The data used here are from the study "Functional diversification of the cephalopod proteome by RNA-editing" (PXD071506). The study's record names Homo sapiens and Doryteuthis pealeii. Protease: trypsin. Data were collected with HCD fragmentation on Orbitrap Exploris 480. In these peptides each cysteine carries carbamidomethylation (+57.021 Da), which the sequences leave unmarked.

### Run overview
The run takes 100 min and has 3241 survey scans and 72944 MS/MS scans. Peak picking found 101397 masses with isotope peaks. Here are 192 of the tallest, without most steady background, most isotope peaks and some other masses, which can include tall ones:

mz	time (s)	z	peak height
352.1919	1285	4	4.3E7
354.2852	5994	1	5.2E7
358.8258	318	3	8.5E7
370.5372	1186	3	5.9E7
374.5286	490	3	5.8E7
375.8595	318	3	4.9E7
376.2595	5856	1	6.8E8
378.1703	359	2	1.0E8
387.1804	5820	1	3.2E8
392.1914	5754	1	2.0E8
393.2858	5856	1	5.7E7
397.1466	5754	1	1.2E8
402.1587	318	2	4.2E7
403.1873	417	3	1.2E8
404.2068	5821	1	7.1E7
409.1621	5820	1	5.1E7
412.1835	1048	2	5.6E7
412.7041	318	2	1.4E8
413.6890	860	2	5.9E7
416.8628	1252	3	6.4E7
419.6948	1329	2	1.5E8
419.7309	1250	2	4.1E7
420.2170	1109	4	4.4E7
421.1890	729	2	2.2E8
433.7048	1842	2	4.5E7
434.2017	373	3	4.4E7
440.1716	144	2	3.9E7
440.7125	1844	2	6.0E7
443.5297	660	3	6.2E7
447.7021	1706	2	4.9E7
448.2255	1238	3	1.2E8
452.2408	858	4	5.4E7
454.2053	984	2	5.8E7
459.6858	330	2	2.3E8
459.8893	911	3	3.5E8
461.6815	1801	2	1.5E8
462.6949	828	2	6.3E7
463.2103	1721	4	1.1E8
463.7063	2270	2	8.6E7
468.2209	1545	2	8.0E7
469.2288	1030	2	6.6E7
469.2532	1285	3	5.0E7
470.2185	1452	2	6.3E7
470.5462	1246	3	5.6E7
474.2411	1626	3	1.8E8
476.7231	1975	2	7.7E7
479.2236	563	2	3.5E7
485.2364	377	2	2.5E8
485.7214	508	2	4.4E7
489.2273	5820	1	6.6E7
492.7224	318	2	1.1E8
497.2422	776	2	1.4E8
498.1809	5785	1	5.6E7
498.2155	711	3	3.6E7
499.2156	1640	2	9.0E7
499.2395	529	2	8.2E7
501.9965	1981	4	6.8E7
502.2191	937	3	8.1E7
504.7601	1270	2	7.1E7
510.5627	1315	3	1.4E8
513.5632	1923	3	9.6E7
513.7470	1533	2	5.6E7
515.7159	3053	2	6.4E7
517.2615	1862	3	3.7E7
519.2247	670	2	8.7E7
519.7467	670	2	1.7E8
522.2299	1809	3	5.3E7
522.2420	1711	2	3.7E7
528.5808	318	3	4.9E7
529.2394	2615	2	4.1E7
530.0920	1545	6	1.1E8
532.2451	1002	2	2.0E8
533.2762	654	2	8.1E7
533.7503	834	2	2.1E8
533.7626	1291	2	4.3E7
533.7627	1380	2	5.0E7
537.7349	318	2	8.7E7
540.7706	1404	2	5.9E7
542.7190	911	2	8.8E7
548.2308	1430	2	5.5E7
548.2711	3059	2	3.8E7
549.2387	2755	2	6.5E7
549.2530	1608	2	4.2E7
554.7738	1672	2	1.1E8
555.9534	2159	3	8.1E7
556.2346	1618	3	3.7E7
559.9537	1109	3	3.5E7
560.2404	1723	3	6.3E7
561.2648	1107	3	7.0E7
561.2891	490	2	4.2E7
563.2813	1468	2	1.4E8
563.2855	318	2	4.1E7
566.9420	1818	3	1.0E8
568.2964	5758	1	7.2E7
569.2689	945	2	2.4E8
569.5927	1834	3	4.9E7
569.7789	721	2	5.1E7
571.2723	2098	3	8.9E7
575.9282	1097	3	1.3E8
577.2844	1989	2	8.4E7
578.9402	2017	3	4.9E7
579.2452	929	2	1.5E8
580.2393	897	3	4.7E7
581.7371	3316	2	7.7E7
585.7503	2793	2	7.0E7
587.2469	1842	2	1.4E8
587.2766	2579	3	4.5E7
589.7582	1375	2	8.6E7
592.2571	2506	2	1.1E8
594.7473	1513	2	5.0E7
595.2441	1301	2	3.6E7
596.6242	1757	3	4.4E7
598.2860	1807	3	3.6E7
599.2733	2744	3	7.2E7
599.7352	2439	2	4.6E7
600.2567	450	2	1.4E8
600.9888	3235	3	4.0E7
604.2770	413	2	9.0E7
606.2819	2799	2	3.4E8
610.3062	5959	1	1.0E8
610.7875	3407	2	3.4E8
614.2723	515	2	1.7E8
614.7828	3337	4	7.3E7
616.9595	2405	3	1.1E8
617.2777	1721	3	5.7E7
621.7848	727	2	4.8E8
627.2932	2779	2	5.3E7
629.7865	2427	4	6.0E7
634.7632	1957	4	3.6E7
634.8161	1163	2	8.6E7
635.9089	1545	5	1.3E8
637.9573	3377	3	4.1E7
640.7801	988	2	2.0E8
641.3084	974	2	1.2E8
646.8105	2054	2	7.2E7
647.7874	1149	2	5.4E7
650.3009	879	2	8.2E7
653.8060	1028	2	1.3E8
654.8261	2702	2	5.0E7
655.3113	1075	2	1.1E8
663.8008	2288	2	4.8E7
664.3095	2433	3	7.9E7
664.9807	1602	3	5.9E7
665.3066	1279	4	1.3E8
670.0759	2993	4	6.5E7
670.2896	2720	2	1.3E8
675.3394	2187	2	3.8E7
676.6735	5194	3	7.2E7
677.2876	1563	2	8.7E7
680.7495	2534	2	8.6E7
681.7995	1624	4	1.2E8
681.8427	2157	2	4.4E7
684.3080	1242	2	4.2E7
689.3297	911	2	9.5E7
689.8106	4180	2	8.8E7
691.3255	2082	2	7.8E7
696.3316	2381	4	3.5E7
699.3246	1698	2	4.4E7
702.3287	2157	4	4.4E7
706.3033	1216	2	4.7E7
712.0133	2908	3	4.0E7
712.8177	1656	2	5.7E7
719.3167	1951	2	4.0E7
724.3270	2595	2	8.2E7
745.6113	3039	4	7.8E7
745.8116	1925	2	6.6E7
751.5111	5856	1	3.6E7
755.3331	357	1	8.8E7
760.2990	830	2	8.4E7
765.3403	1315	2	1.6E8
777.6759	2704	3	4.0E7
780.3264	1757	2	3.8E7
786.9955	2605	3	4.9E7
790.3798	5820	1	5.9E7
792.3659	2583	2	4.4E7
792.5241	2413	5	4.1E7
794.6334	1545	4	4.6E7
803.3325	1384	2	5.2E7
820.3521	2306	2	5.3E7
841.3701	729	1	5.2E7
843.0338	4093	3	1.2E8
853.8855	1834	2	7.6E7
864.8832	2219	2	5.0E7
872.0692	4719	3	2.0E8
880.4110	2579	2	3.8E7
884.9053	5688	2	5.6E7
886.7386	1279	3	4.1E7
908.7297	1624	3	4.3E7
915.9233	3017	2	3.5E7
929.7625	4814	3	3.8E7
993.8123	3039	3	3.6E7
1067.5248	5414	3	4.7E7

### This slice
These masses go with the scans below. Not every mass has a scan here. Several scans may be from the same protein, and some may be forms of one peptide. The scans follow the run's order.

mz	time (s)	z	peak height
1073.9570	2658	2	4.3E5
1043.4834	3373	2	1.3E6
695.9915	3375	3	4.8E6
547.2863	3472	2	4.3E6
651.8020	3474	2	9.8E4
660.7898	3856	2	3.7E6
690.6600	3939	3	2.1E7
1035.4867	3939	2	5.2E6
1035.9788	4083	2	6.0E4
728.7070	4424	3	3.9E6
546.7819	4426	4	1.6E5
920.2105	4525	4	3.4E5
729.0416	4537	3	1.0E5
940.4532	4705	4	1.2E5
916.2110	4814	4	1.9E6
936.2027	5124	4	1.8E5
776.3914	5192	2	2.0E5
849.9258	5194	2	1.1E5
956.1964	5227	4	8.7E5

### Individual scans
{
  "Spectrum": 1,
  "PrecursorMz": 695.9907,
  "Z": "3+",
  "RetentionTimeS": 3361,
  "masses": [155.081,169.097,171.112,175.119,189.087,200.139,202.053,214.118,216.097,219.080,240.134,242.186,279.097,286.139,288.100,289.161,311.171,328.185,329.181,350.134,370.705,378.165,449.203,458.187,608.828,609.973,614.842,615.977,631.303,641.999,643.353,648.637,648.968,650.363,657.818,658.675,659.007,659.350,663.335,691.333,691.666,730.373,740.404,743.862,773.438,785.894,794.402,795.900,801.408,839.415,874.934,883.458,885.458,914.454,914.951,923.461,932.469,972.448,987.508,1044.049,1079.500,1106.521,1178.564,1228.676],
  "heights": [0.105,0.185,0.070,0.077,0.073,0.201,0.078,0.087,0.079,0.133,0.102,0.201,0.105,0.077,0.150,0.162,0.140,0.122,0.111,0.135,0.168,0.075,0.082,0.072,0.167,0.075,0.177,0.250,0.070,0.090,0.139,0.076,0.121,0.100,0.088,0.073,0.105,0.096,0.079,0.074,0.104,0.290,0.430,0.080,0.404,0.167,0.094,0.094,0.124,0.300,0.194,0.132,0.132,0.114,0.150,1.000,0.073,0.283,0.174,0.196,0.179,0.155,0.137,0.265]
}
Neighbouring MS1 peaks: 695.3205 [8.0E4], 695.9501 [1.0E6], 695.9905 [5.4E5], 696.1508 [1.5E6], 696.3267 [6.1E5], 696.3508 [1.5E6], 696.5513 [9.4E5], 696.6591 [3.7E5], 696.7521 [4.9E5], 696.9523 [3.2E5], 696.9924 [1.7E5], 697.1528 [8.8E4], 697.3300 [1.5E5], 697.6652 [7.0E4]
ID: AM(ox)S(ph)LQCAPTEKPLSDTIK, probability 90%
From: Neurofilament protein (NF220, Q25388, Doryteuthis pealeii)
Fragment matches:
155.081,b2-CH4SO
219.080,b2
242.186,y2-H2O
288.100,b3-H3PO4
614.842,y11++
650.363,y12++
663.335,precursor-H3PO4+++
730.373,y13++
773.438,y7
785.894,y14-NH3++
794.402,y14++
885.458,y16-H3PO4++
1228.676,y11

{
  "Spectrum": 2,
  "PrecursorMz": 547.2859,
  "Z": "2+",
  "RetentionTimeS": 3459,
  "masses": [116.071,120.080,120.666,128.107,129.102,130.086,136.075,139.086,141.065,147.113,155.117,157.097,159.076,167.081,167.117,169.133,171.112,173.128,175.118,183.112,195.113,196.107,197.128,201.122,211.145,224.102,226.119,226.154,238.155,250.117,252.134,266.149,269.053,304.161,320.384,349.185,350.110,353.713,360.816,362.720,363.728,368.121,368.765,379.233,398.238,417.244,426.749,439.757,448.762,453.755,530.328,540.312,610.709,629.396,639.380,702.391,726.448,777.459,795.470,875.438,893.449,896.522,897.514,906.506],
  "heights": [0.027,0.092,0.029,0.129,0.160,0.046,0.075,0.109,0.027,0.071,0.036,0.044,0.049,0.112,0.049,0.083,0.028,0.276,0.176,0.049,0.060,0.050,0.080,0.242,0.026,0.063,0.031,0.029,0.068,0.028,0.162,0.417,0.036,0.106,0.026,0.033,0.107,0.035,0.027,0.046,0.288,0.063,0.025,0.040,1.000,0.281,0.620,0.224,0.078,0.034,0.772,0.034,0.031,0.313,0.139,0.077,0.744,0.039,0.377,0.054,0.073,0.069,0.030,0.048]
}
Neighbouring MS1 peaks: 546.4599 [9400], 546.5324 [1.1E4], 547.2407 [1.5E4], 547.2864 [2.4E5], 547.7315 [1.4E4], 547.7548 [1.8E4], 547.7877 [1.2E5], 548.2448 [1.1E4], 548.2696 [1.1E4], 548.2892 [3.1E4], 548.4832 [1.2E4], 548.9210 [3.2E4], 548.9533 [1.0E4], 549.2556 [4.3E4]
ID: VTS(ph)PVLLER, probability 99%
From: Neurofilament protein (NF220, Q25388, Doryteuthis pealeii)
Fragment matches:
169.133,internal PV-CO
173.128,a2
175.118,y1
183.112,b2-H2O
197.128,internal PV
201.122,b2
269.053,internal TS(ph)
304.161,y2
350.110,b3-H2O
363.728,y6++
368.121,b3
398.238,y7-H3PO4++
417.244,y3
448.762,y8-H3PO4++
530.328,y4
629.396,y5
726.448,y6
795.470,y7-H3PO4
875.438,y7-H2O
893.449,y7
896.522,y8-H3PO4

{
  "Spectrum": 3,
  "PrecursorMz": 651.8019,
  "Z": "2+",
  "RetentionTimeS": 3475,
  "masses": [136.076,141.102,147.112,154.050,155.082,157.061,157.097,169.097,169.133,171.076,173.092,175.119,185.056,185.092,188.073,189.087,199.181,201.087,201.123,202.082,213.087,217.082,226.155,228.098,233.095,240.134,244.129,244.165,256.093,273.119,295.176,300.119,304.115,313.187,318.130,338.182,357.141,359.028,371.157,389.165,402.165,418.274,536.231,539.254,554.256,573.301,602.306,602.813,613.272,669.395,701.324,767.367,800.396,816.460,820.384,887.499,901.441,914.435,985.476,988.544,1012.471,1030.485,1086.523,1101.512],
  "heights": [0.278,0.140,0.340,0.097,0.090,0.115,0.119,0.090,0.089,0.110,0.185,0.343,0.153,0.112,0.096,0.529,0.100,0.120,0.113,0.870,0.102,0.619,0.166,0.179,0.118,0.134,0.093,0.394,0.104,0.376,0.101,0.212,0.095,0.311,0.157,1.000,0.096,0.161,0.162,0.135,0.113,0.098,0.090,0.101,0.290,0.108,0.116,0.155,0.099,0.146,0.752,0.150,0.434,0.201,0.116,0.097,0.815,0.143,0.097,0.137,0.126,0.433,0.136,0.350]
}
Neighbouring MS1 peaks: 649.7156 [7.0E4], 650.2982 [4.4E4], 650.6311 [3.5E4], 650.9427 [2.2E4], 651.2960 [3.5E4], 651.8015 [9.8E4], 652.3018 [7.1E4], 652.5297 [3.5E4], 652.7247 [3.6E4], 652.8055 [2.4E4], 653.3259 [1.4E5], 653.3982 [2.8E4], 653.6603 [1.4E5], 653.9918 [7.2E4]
ID: SETAFIDKS(ph)PK, probability 99%
From: Neurofilament protein (NF220, Q25388, Doryteuthis pealeii)
Fragment matches:
147.112,y1
189.087,a2
217.082,b2
226.155,y2-H2O
244.165,y2
300.119,b3-H2O
313.187,y3-H3PO4
318.130,b3
371.157,b4-H2O
389.165,b4
536.231,b5
539.254,y4
602.813,precursor-H3PO4++
669.395,y6-H3PO4
767.367,y6
816.460,y7-H3PO4
887.499,y8-H3PO4
914.435,y7
985.476,y8
988.544,y9-H3PO4
1086.523,y9

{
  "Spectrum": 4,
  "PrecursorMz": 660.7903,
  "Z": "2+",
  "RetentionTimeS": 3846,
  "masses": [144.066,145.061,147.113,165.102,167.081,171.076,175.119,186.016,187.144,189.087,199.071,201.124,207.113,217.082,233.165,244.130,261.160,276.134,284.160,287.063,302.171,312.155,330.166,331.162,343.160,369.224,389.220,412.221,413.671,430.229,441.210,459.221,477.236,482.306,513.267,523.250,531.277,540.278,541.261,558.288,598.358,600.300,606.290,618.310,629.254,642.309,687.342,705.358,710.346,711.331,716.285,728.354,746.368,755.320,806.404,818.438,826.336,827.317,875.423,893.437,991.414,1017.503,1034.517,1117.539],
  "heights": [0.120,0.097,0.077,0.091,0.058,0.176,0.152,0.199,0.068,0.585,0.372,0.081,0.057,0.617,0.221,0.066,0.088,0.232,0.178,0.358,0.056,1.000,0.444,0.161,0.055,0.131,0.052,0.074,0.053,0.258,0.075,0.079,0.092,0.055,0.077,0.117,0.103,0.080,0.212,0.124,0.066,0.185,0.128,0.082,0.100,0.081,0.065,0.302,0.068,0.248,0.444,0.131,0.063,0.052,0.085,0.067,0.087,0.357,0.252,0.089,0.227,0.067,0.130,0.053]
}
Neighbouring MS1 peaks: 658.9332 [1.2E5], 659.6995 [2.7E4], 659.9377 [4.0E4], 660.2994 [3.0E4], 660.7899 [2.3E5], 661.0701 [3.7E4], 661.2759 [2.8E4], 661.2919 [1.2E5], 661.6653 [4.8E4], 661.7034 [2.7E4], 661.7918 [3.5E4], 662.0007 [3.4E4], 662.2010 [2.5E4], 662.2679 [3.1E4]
ID: DTLFQSDKVTS(ph), probability 90%; else DTLFQSDKVT(ph)S, probability 10%
From: Neurofilament protein (NF220, Q25388, Doryteuthis pealeii)
Fragment matches under the best match:
186.016,y1
189.087,a2
199.071,b2-H2O
201.124,internal VT
217.082,b2
233.165,internal LF-CO
244.130,internal DK
261.160,internal LF
276.134,internal FQ
287.063,y2
302.171,a3
312.155,b3-H2O
330.166,b3
331.162,internal SDK
389.220,internal LFQ
413.671,y7-H2O++
430.229,internal SDKV
459.221,b4-H2O
477.236,b4
531.277,y5-H3PO4
618.310,y6-H3PO4
629.254,y5
716.285,y6
746.368,y7-H3PO4
826.336,y7-H2O
827.317,y7-NH3
893.437,y8-H3PO4
991.414,y8
1034.517,b9

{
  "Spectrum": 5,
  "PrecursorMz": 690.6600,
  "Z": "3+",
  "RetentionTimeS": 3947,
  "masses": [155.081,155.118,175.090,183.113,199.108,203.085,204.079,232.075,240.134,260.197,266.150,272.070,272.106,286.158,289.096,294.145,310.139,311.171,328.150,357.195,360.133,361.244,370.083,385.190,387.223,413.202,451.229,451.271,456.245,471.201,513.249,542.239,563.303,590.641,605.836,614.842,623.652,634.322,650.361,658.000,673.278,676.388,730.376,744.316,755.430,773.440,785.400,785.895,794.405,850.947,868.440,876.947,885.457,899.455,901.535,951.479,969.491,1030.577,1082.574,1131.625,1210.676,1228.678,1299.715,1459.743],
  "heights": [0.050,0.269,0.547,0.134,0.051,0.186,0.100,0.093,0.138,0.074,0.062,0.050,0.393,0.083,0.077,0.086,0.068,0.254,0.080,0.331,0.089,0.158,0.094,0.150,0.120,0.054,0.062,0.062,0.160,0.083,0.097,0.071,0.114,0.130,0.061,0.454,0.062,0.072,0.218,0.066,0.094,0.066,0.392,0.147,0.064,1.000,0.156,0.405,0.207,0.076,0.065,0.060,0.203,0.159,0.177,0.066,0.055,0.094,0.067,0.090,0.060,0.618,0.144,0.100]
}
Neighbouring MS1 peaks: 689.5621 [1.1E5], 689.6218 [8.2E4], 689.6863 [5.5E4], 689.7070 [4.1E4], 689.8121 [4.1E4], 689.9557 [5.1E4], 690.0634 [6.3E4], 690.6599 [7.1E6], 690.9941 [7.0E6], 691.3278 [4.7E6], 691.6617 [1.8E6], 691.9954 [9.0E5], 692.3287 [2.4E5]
Compared with scan 1, the neutral mass is about 15.99 Da lighter. Recurring here: scan 1's y7, y11, y11++, y12++, y13++ and y14++. Moved by the same mass: scan 1's b2 to 203.085.
ID: AMS(ph)LQCAPTEKPLSDTIK, probability 99%
From: Neurofilament protein (NF220, Q25388, Doryteuthis pealeii)
Fragment matches:
175.090,a2
199.108,internal PT
203.085,b2
204.079,internal CA-CO
232.075,internal CA
260.197,y2
272.106,b3-H3PO4
289.096,internal QC
310.139,internal PTE-H2O
328.150,internal PTE
360.133,internal QCA
361.244,y3
370.083,b3
385.190,b4-H3PO4
387.223,y7++
413.202,internal PLSD
451.271,y8++
456.245,internal PTEK
513.249,b5-H3PO4
563.303,y5
605.836,y11-H2O++
614.842,y11++
650.361,y12++
658.000,precursor-H3PO4+++
673.278,b6-H3PO4
676.388,y6
730.376,y13++
744.316,b7-H3PO4
755.430,y7-H2O
773.440,y7
785.400,y14-H2O++
785.895,y14-NH3++
794.405,y14++
850.947,y15++
885.457,y16-H3PO4++
901.535,y8
1030.577,y9
1131.625,y10
1210.676,y11-H2O
1228.678,y11
1299.715,y12
1459.743,y13

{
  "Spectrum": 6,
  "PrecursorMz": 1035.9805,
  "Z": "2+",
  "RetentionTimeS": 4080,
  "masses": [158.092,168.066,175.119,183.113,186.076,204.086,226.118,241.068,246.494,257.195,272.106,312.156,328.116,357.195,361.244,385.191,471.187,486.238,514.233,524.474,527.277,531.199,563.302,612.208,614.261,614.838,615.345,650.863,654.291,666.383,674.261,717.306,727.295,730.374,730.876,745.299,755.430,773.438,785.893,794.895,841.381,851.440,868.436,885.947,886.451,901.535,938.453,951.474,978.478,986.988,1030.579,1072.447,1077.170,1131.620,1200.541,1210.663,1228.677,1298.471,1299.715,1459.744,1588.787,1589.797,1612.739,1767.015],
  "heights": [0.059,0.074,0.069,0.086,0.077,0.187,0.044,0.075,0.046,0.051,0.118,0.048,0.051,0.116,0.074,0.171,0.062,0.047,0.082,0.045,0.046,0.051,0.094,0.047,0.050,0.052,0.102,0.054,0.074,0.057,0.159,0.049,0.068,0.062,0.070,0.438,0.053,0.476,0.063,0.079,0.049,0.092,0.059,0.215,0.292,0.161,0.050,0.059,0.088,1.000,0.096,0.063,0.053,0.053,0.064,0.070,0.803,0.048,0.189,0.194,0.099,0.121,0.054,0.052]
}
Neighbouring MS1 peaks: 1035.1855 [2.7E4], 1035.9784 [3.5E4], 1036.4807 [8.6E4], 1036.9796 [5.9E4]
Compared with scan 5, the neutral mass is about 0.99 Da heavier. Recurring here: that scan's y8, y9, y10, y11, y11++, y12, y13 and y13++. Moved by the same mass, divided by the ion's charge: that scan's y14++ to 794.895, y15++ to 851.440.
ID: AMS(ph)LQ(deam)CAPTEKPLSDTIK, probability 90%
From: Neurofilament protein (NF220, Q25388, Doryteuthis pealeii)
Fragment matches:
272.106,b3-H3PO4
361.244,y3
385.191,b4-H3PO4
514.233,b5-H3PO4
563.302,y5
612.208,b5
614.838,y11++
666.383,internal PTEKPL
674.261,b6-H3PO4
730.374,y13++
730.876,y13++ iso1
745.299,b7-H3PO4
755.430,y7-H2O
773.438,y7
785.893,y14-H2O++
794.895,y14++
851.440,y15++
885.947,y16-H3PO4++
886.451,y16-H3PO4++ iso1
901.535,y8
951.474,y17-H3PO4++
986.988,precursor-H3PO4++
1030.579,y9
1072.447,b10-H3PO4
1131.620,y10
1200.541,b11-H3PO4
1210.663,y11-H2O
1228.677,y11
1299.715,y12
1459.744,y13
1588.787,y14
1589.797,y14 iso1
1612.739,b15-H3PO4

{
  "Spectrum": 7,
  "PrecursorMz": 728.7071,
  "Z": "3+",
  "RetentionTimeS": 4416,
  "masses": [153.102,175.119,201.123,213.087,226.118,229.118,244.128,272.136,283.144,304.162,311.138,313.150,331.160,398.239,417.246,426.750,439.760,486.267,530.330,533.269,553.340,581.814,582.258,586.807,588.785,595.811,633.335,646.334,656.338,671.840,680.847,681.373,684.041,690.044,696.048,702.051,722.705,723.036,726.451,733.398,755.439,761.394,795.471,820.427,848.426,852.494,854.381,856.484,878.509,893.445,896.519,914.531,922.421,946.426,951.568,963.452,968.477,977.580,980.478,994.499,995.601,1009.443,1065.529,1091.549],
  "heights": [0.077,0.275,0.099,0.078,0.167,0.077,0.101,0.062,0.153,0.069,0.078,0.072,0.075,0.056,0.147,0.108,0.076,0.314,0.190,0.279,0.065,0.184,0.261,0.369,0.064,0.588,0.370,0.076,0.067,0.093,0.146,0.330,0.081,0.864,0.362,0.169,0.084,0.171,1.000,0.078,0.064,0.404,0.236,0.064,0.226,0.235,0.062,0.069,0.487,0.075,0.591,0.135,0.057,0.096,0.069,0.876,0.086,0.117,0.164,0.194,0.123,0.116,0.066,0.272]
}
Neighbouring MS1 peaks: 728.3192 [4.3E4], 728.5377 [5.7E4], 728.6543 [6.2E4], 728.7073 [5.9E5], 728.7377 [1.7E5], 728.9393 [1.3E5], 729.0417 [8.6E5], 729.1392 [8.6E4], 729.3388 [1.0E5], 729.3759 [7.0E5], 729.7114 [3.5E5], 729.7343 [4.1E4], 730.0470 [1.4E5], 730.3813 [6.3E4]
Compared with scan 2, this peptide measures about 1090.54 Da heavier. The peaks in common include scan 2's y1, y2, y3, y4, y6 and y7.
ID: RDTLFQSDKVTS(ph)PVLLER, probability 99%
From: Neurofilament protein (NF220, Q25388, Doryteuthis pealeii)
Fragment matches:
175.119,y1
201.123,internal VT
244.128,internal DK
272.136,b2
304.162,y2
313.150,internal SDK-H2O
331.160,internal SDK
398.239,y7-H3PO4++
417.246,y3
486.267,b4
530.330,y4
586.807,b10-H2O++
595.811,b10++
633.335,b5
646.334,b11++
680.847,b12-H3PO4++
696.048,precursor-H3PO4+++
722.705,precursor-H2O+++
723.036,precursor-NH3+++
726.451,y6
733.398,a6
761.394,b6
795.471,y7-H3PO4
820.427,a7
848.426,b7
893.445,y7
896.519,y8-H3PO4
946.426,b8-NH3
963.452,b8
994.499,y8
1091.549,b9

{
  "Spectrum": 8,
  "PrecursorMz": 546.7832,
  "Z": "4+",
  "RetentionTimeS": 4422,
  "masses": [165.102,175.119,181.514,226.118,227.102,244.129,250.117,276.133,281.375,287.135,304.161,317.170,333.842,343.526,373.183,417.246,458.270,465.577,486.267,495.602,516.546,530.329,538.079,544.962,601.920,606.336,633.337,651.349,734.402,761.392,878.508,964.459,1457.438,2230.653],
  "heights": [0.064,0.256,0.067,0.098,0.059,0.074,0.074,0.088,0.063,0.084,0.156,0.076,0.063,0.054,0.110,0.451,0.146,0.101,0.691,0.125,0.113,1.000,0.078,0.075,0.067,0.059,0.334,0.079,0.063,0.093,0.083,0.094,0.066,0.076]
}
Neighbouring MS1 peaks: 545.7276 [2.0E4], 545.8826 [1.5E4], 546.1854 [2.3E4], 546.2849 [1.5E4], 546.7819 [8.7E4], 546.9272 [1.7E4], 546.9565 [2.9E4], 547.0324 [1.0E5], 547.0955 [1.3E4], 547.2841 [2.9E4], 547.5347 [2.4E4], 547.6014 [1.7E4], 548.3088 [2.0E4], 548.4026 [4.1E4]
The same neutral mass as scan 7, at another charge and at about the same time. The peaks in common include that scan's b4, b5, b6, y1, y2, y3 and y4.
ID: RDTLFQSDKVTS(ph)PVLLER, probability 70%; else RDTLFQSDKVT(ph)SPVLLER, probability 10%; else RDTLFQS(ph)DKVTSPVLLER, probability 5%
From: Neurofilament protein (NF220, Q25388, Doryteuthis pealeii)
Fragment matches under the best match:
175.119,y1
244.129,internal DK
276.133,internal FQ
287.135,y2-NH3
304.161,y2
317.170,b5++
373.183,b3
417.246,y3
458.270,a4
486.267,b4
530.329,y4
633.337,b5
761.392,b6

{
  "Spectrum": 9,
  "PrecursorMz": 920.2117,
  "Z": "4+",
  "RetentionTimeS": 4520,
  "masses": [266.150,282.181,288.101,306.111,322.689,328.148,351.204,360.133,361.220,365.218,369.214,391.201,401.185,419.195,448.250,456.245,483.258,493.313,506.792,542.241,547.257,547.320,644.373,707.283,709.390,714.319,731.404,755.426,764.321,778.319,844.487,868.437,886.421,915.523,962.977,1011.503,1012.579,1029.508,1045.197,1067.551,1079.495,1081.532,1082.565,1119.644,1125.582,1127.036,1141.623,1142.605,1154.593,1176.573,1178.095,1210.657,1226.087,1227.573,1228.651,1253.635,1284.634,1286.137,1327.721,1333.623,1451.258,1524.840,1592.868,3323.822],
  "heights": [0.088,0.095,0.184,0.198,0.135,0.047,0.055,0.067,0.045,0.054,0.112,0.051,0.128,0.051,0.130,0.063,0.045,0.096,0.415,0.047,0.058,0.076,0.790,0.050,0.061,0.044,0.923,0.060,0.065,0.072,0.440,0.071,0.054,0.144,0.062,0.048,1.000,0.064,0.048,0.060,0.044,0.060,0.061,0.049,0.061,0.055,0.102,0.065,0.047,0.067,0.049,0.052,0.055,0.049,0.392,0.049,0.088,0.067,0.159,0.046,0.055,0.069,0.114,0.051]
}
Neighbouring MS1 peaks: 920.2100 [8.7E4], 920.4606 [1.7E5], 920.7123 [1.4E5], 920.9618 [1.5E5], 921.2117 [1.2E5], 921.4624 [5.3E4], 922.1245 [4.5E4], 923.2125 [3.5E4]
ID: AM(ox)SLQCAPTEKPLSDTIKS(ph)PVVSEPAISPVSSVR, probability 70%; else AM(ox)SLQCAPTEKPLS(ph)DTIKSPVVSEPAISPVSSVR, probability 15%; else AM(ox)SLQCAPTEKPLSDT(ph)IKSPVVSEPAISPVSSVR, probability 5%; else AM(ox)SLQCAPT(ph)EKPLSDTIKSPVVSEPAISPVSSVR, probability 5%
From: Neurofilament protein (NF220, Q25388, Doryteuthis pealeii)
Fragment matches under the best match:
282.181,internal PAI
288.101,b3-H2O
306.111,b3
322.689,y6++
328.148,internal PTE
360.133,internal QCA
361.220,y3
369.214,internal PAIS
391.201,a4
401.185,b4-H2O
419.195,b4
448.250,y4
456.245,internal PTEK
483.258,b5-CH4SO
506.792,y10++
547.257,b5
547.320,y5
644.373,y6
707.283,b6
714.319,b7-CH4SO
731.404,y7
778.319,b7
844.487,y8
915.523,y9
1012.579,y10
1141.623,y11
1228.651,y12
1284.634,b24-H3PO4++
1327.721,y13
1333.623,b24++
1592.868,y16-H3PO4

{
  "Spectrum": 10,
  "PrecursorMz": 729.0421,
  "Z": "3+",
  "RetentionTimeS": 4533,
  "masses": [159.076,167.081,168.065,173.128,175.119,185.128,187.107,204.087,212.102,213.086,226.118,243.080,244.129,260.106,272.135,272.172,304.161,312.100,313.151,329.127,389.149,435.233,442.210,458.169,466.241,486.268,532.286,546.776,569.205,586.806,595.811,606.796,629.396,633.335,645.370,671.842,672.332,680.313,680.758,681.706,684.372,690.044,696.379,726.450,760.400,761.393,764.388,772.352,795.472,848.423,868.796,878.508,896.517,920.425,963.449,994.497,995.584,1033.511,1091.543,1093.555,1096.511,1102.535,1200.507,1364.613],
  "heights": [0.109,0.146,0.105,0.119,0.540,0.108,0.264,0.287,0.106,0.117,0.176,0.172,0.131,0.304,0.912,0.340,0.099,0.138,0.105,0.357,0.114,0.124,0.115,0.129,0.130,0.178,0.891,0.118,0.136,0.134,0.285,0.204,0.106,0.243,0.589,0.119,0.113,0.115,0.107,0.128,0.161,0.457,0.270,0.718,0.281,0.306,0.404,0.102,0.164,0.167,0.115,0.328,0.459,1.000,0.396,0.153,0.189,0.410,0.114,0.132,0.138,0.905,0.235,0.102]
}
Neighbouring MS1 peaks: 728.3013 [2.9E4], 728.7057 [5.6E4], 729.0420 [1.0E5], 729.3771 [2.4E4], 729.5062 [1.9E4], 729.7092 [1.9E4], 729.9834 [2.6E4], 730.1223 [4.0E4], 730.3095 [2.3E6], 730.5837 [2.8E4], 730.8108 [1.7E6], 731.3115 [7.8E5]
ID: RDTLFQSDKVTS(ph)PVLLER with an M+1 precursor, probability 98%
From: Neurofilament protein (NF220, Q25388, Doryteuthis pealeii)
Fragment matches:
175.119,y1
272.135,b2
304.161,y2
486.268,b4
586.806,b10-H2O++
595.811,b10++
629.396,y5
633.335,b5
726.450,y6
761.393,b6
795.472,y7-H3PO4
848.423,b7
896.517,y8-H3PO4
963.449,b8
994.497,y8
995.584,y9-H3PO4
1091.543,b9
1093.555,y9

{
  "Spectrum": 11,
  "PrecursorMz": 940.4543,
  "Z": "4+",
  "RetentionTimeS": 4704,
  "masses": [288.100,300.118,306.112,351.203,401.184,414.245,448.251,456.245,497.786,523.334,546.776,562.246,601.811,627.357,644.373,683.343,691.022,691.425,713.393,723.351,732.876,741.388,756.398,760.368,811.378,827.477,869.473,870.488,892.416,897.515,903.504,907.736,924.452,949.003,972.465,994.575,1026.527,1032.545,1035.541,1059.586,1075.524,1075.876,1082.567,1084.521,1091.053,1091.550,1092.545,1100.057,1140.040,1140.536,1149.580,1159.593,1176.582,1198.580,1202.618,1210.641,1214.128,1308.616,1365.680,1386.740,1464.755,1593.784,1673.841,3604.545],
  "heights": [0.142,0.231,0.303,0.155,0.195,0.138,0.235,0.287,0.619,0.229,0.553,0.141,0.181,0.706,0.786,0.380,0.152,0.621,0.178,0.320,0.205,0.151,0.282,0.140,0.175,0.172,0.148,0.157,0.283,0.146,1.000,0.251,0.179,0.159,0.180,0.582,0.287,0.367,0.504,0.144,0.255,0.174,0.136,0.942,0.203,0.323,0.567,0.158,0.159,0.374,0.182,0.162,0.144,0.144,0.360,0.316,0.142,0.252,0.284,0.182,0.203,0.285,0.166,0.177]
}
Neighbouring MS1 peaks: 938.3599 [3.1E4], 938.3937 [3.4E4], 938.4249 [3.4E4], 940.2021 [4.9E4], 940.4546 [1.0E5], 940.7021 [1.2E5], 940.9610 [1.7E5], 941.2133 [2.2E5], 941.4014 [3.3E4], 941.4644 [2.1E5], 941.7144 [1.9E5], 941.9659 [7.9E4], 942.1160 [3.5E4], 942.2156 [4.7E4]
ID: AM(ox)SLQCAPTEKPLSDTIKS(ph)PVVSEPAIS(ph)PVSSVR with an M+1 precursor, probability 60%; else AM(ox)SLQCAPTEKPLS(ph)DTIKSPVVSEPAIS(ph)PVSSVR with an M+1 precursor, probability 15%; else AM(ox)SLQCAPTEKPLSDT(ph)IKSPVVSEPAIS(ph)PVSSVR with an M+1 precursor, probability 10%; else another sequence or form, probability 15%
From: Neurofilament protein (NF220, Q25388, Doryteuthis pealeii)
Fragment matches under the best match:
288.100,b3-H2O
306.112,b3
401.184,b4-H2O
448.251,y4
456.245,internal PTEK
497.786,y10-H3PO4++
546.776,y10++
644.373,y6
713.393,y7-H3PO4
811.378,y7
897.515,y9-H3PO4
924.452,y8
994.575,y10-H3PO4
1075.524,y10-NH3
1092.545,y10
1210.641,y12-H3PO4
1214.128,y23-H3PO4++
1308.616,y12

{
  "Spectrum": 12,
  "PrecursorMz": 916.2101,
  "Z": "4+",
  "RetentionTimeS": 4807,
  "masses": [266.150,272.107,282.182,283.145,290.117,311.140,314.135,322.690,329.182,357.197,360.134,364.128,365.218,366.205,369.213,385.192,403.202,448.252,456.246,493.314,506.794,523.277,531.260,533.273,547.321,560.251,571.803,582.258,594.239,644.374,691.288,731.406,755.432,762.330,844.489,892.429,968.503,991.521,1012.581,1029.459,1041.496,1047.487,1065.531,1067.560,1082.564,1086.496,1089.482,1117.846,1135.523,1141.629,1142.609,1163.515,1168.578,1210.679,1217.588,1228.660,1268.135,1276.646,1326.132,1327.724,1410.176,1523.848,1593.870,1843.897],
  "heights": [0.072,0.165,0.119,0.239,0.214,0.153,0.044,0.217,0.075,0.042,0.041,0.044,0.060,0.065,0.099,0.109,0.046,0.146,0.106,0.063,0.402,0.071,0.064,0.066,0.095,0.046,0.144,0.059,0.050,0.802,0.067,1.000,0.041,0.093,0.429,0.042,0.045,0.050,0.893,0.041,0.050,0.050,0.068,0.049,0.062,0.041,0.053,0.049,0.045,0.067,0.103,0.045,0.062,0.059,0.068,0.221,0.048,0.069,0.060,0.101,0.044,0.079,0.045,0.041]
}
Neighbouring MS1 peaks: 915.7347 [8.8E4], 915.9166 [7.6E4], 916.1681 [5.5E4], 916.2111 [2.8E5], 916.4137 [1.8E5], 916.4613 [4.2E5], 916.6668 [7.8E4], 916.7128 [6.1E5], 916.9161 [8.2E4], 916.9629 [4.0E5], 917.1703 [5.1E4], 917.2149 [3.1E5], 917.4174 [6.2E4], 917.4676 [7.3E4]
ID: AMSLQCAPTEKPLSDTIKS(ph)PVVSEPAISPVSSVR, probability 75%; else AMSLQCAPTEKPLS(ph)DTIKSPVVSEPAISPVSSVR, probability 15%; else AMSLQCAPTEKPLSDT(ph)IKSPVVSEPAISPVSSVR, probability 5%
From: Neurofilament protein (NF220, Q25388, Doryteuthis pealeii)
Fragment matches under the best match:
272.107,b3-H2O
282.182,internal PAI
290.117,b3
314.135,internal SEP
322.690,y6++
329.182,internal SLQ
360.134,internal QCA
364.128,internal S(ph)PV
366.205,y7++
369.213,internal PAIS
385.192,b4-H2O
403.202,b4
448.252,y4
456.246,internal PTEK
506.794,y10++
531.260,b5
547.321,y5
644.374,y6
691.288,b6
731.406,y7
762.330,b7
844.489,y8
1012.581,y10
1089.482,b10
1141.629,y11
1228.660,y12
1276.646,b24-H3PO4++
1327.724,y13
1523.848,y15
1843.897,b17

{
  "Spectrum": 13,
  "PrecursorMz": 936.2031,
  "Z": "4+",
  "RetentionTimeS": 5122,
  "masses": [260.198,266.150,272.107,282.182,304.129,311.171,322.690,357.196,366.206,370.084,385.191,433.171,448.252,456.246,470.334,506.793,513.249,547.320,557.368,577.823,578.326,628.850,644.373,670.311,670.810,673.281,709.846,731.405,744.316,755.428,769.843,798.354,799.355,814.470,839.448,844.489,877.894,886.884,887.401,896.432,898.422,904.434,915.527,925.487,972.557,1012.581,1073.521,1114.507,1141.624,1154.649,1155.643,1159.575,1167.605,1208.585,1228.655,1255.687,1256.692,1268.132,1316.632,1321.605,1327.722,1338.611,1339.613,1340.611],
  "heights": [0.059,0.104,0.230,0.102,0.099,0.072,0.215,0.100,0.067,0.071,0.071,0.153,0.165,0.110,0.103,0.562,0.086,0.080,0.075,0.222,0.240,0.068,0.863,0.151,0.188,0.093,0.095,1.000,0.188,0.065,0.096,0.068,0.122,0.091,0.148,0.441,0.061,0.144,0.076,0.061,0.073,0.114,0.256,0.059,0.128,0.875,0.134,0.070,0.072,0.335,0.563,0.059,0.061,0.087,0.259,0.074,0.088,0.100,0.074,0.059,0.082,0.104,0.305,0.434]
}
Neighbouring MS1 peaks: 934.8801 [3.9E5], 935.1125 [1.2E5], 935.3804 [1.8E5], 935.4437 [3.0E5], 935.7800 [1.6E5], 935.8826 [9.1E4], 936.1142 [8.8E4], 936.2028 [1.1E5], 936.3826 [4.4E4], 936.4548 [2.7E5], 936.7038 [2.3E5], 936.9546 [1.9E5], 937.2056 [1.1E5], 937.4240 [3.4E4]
ID: AMS(ph)LQCAPTEKPLSDTIKS(ph)PVVSEPAISPVSSVR, probability 60%; else AMS(ph)LQCAPTEKPLS(ph)DTIKSPVVSEPAISPVSSVR, probability 15%; else AMS(ph)LQCAPTEKPLSDT(ph)IKSPVVSEPAISPVSSVR, probability 5%; else another sequence or form, probability 20%
From: Neurofilament protein (NF220, Q25388, Doryteuthis pealeii)
Fragment matches under the best match:
272.107,b3-H3PO4
282.182,internal PAI
322.690,y6++
366.206,y7++
370.084,b3
385.191,b4-H3PO4
448.252,y4
456.246,internal PTEK
506.793,y10++
513.249,b5-H3PO4
547.320,y5
644.373,y6
673.281,b6-H3PO4
731.405,y7
744.316,b7-H3PO4
844.489,y8
915.527,y9
1012.581,y10
1141.624,y11
1208.585,b22-H3PO4++
1228.655,y12
1316.632,b24-H3PO4++
1327.722,y13

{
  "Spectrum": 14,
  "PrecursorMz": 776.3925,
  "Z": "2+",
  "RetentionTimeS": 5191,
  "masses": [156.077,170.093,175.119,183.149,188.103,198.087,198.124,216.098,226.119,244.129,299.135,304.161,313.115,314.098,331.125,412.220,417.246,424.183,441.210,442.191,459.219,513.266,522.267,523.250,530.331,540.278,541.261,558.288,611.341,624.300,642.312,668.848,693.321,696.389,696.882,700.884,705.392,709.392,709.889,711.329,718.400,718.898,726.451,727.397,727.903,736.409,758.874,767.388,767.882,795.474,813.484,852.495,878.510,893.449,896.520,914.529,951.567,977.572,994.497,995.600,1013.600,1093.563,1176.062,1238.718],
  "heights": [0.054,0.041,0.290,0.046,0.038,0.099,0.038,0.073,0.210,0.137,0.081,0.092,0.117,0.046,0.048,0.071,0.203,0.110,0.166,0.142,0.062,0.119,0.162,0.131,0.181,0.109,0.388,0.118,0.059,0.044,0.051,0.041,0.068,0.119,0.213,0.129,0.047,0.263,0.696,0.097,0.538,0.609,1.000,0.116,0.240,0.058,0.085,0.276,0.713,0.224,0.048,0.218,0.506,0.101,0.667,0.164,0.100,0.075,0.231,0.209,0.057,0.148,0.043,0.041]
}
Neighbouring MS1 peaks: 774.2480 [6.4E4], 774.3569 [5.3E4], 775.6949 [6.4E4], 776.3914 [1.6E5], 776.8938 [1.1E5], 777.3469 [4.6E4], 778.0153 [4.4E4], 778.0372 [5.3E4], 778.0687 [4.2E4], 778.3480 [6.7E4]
Relative to scan 2, this peptide measures about 458.21 Da heavier. The peaks in common include scan 2's y1, y2, y3, y4, y6 and y7.
ID: QSDKVTS(ph)PVLLER, probability 99%
From: Neurofilament protein (NF220, Q25388, Doryteuthis pealeii)
Fragment matches:
175.119,y1
188.103,a2
198.087,b2-H2O
216.098,b2
244.129,internal DK
304.161,y2
313.115,b3-H2O
314.098,b3-NH3
331.125,b3
417.246,y3
441.210,b4-H2O
442.191,b4-NH3
459.219,b4
530.331,y4
540.278,b5-H2O
541.261,b5-NH3
558.288,b5
642.312,b6-NH3
668.848,y11++
726.451,y6
727.397,precursor-H3PO4++
767.388,precursor-H2O++
767.882,precursor-NH3++
795.474,y7-H3PO4
893.449,y7
896.520,y8-H3PO4
994.497,y8
1093.563,y9
1238.718,y11-H3PO4

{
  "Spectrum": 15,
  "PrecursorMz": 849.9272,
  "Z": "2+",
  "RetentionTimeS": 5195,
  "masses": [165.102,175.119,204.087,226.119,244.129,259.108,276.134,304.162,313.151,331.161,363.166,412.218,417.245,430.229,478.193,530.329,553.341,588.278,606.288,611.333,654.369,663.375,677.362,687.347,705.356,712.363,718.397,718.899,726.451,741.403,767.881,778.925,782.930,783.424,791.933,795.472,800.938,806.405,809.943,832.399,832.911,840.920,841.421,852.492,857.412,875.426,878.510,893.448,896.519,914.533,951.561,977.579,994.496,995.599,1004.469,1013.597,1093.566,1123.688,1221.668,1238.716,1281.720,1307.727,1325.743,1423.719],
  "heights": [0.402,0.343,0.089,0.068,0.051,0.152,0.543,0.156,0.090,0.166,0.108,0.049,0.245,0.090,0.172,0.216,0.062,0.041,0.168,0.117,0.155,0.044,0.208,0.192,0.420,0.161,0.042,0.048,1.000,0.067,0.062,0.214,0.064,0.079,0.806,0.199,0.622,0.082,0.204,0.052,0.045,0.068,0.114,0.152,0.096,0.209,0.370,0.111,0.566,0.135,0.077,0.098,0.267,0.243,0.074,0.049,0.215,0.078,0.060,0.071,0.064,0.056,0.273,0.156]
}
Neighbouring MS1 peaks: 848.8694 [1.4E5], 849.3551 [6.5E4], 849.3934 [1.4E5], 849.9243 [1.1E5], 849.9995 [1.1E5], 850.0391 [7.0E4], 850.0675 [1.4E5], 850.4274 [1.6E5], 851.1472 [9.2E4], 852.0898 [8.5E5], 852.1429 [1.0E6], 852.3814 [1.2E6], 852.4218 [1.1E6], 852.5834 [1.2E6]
Relative to scan 14, the neutral mass is about 147.07 Da heavier. Recurring here: scan 14's y1, y2, y3, y4, y6, y7, y8 and y9. Moved by the same mass: that scan's b2 to 363.166 (b3 here), b3 to 478.193 (b4 here), b4 to 606.288 (b5 here), b5 to 705.356 (b6 here).
ID: FQSDKVTS(ph)PVLLER, probability 99%
From: Neurofilament protein (NF220, Q25388, Doryteuthis pealeii)
Fragment matches:
175.119,y1
244.129,internal DK
259.108,b2-NH3
276.134,b2
304.162,y2
313.151,internal SDK-H2O
331.161,internal SDK
363.166,b3
417.245,y3
430.229,internal SDKV
478.193,b4
530.329,y4
588.278,b5-H2O
606.288,b5
611.333,y10++
663.375,y12-H3PO4++
677.362,a6
687.347,b6-H2O
705.356,b6
712.363,y12++
726.451,y6
767.881,y13-NH3++
795.472,y7-H3PO4
800.938,precursor-H3PO4++
806.405,b7
840.920,precursor-H2O++
841.421,precursor-NH3++
875.426,b8-H3PO4
893.448,y7
896.519,y8-H3PO4
994.496,y8
1093.566,y9
1123.688,y10-H3PO4
1221.668,y10
1238.716,y11-H3PO4
1325.743,y12-H3PO4
1423.719,y12

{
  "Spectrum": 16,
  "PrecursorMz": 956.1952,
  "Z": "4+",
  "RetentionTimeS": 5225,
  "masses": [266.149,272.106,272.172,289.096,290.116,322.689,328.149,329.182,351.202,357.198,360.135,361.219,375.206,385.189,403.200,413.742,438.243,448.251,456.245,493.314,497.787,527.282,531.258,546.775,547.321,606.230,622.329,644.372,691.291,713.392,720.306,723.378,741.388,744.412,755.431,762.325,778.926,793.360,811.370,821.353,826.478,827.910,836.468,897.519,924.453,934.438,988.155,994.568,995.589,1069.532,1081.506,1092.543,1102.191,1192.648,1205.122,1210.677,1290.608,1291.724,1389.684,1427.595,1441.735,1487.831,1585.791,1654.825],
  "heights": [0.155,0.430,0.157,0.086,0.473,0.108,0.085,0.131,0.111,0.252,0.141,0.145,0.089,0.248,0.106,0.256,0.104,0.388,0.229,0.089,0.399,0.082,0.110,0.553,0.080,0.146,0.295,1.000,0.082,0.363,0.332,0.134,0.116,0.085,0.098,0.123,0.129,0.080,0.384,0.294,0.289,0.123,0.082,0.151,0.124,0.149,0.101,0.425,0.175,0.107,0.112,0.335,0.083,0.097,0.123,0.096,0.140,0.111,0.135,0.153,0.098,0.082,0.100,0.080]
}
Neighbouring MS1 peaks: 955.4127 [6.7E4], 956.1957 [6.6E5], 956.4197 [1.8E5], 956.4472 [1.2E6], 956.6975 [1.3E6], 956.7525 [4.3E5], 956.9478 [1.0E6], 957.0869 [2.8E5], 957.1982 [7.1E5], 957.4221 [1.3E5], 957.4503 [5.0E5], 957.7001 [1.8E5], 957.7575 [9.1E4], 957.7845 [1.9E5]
ID: AMSLQCAPTEKPLSDTIKS(ph)PVVS(ph)EPAIS(ph)PVSSVR, probability 50%; else AMSLQCAPTEKPLS(ph)DTIKSPVVS(ph)EPAIS(ph)PVSSVR, probability 15%; else AMSLQCAPTEKPLSDT(ph)IKSPVVS(ph)EPAIS(ph)PVSSVR, probability 10%; else AMSLQCAPT(ph)EKPLSDTIKSPVVS(ph)EPAIS(ph)PVSSVR, probability 10%; else another sequence or form, probability 15%
From: Neurofilament protein (NF220, Q25388, Doryteuthis pealeii)
Fragment matches under the best match:
272.106,b3-H2O
289.096,internal QC
290.116,b3
322.689,y6++
328.149,internal PTE
329.182,internal SLQ
357.198,y7-H3PO4++
360.135,internal QCA
361.219,y3
375.206,a4
385.189,b4-H2O
403.200,b4
413.742,y8-H3PO4++
448.251,y4
456.245,internal PTEK
497.787,y10-H3PO4++
531.258,b5
546.775,y10++
547.321,y5
644.372,y6
691.291,b6
713.392,y7-H3PO4
762.325,b7
793.360,y7-H2O
811.370,y7
826.478,y8-H3PO4
897.519,y9-H3PO4
924.453,y8
994.568,y10-H3PO4
1069.532,b20-H3PO4++
1092.543,y10
1290.608,y12-H3PO4
1389.684,y13-H3PO4
1585.791,y15-H3PO4

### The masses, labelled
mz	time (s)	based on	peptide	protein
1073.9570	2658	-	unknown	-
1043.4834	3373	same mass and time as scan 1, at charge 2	AM(ox)S(ph)LQCAPTEKPLSDTIK	NF220
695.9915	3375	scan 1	AM(ox)S(ph)LQCAPTEKPLSDTIK	NF220
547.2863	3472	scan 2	VTS(ph)PVLLER	NF220
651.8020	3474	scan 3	SETAFIDKS(ph)PK	NF220
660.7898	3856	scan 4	DTLFQSDKVTS(ph) (site uncertain)	NF220
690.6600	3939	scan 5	AMS(ph)LQCAPTEKPLSDTIK	NF220
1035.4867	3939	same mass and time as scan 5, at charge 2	AMS(ph)LQCAPTEKPLSDTIK	NF220
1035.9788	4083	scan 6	AMS(ph)LQ(deam)CAPTEKPLSDTIK	NF220
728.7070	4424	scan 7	RDTLFQSDKVTS(ph)PVLLER	NF220
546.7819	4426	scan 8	RDTLFQSDKVTS(ph)PVLLER (site uncertain)	NF220
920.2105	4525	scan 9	AM(ox)SLQCAPTEKPLSDTIKS(ph)PVVSEPAISPVSSVR (site uncertain)	NF220
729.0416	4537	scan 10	RDTLFQSDKVTS(ph)PVLLER with an M+1 precursor	NF220
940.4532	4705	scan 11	AM(ox)SLQCAPTEKPLSDTIKS(ph)PVVSEPAIS(ph)PVSSVR with an M+1 precursor (site uncertain)	NF220
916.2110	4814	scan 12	AMSLQCAPTEKPLSDTIKS(ph)PVVSEPAISPVSSVR (site uncertain)	NF220
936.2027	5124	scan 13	AMS(ph)LQCAPTEKPLSDTIKS(ph)PVVSEPAISPVSSVR (site uncertain)	NF220
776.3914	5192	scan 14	QSDKVTS(ph)PVLLER	NF220
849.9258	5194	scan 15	FQSDKVTS(ph)PVLLER	NF220
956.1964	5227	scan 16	AMSLQCAPTEKPLSDTIKS(ph)PVVS(ph)EPAIS(ph)PVSSVR (site uncertain)	NF220

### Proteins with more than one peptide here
- Scans 1, 2, 3, 4, 5, 6, 7, 8, 9, 10, 11, 12, 13, 14, 15 and 16: 8 peptides of Neurofilament protein (NF220, Q25388, Doryteuthis pealeii). These scans cover residues 637-647 and 653-704 of its 1200 residues.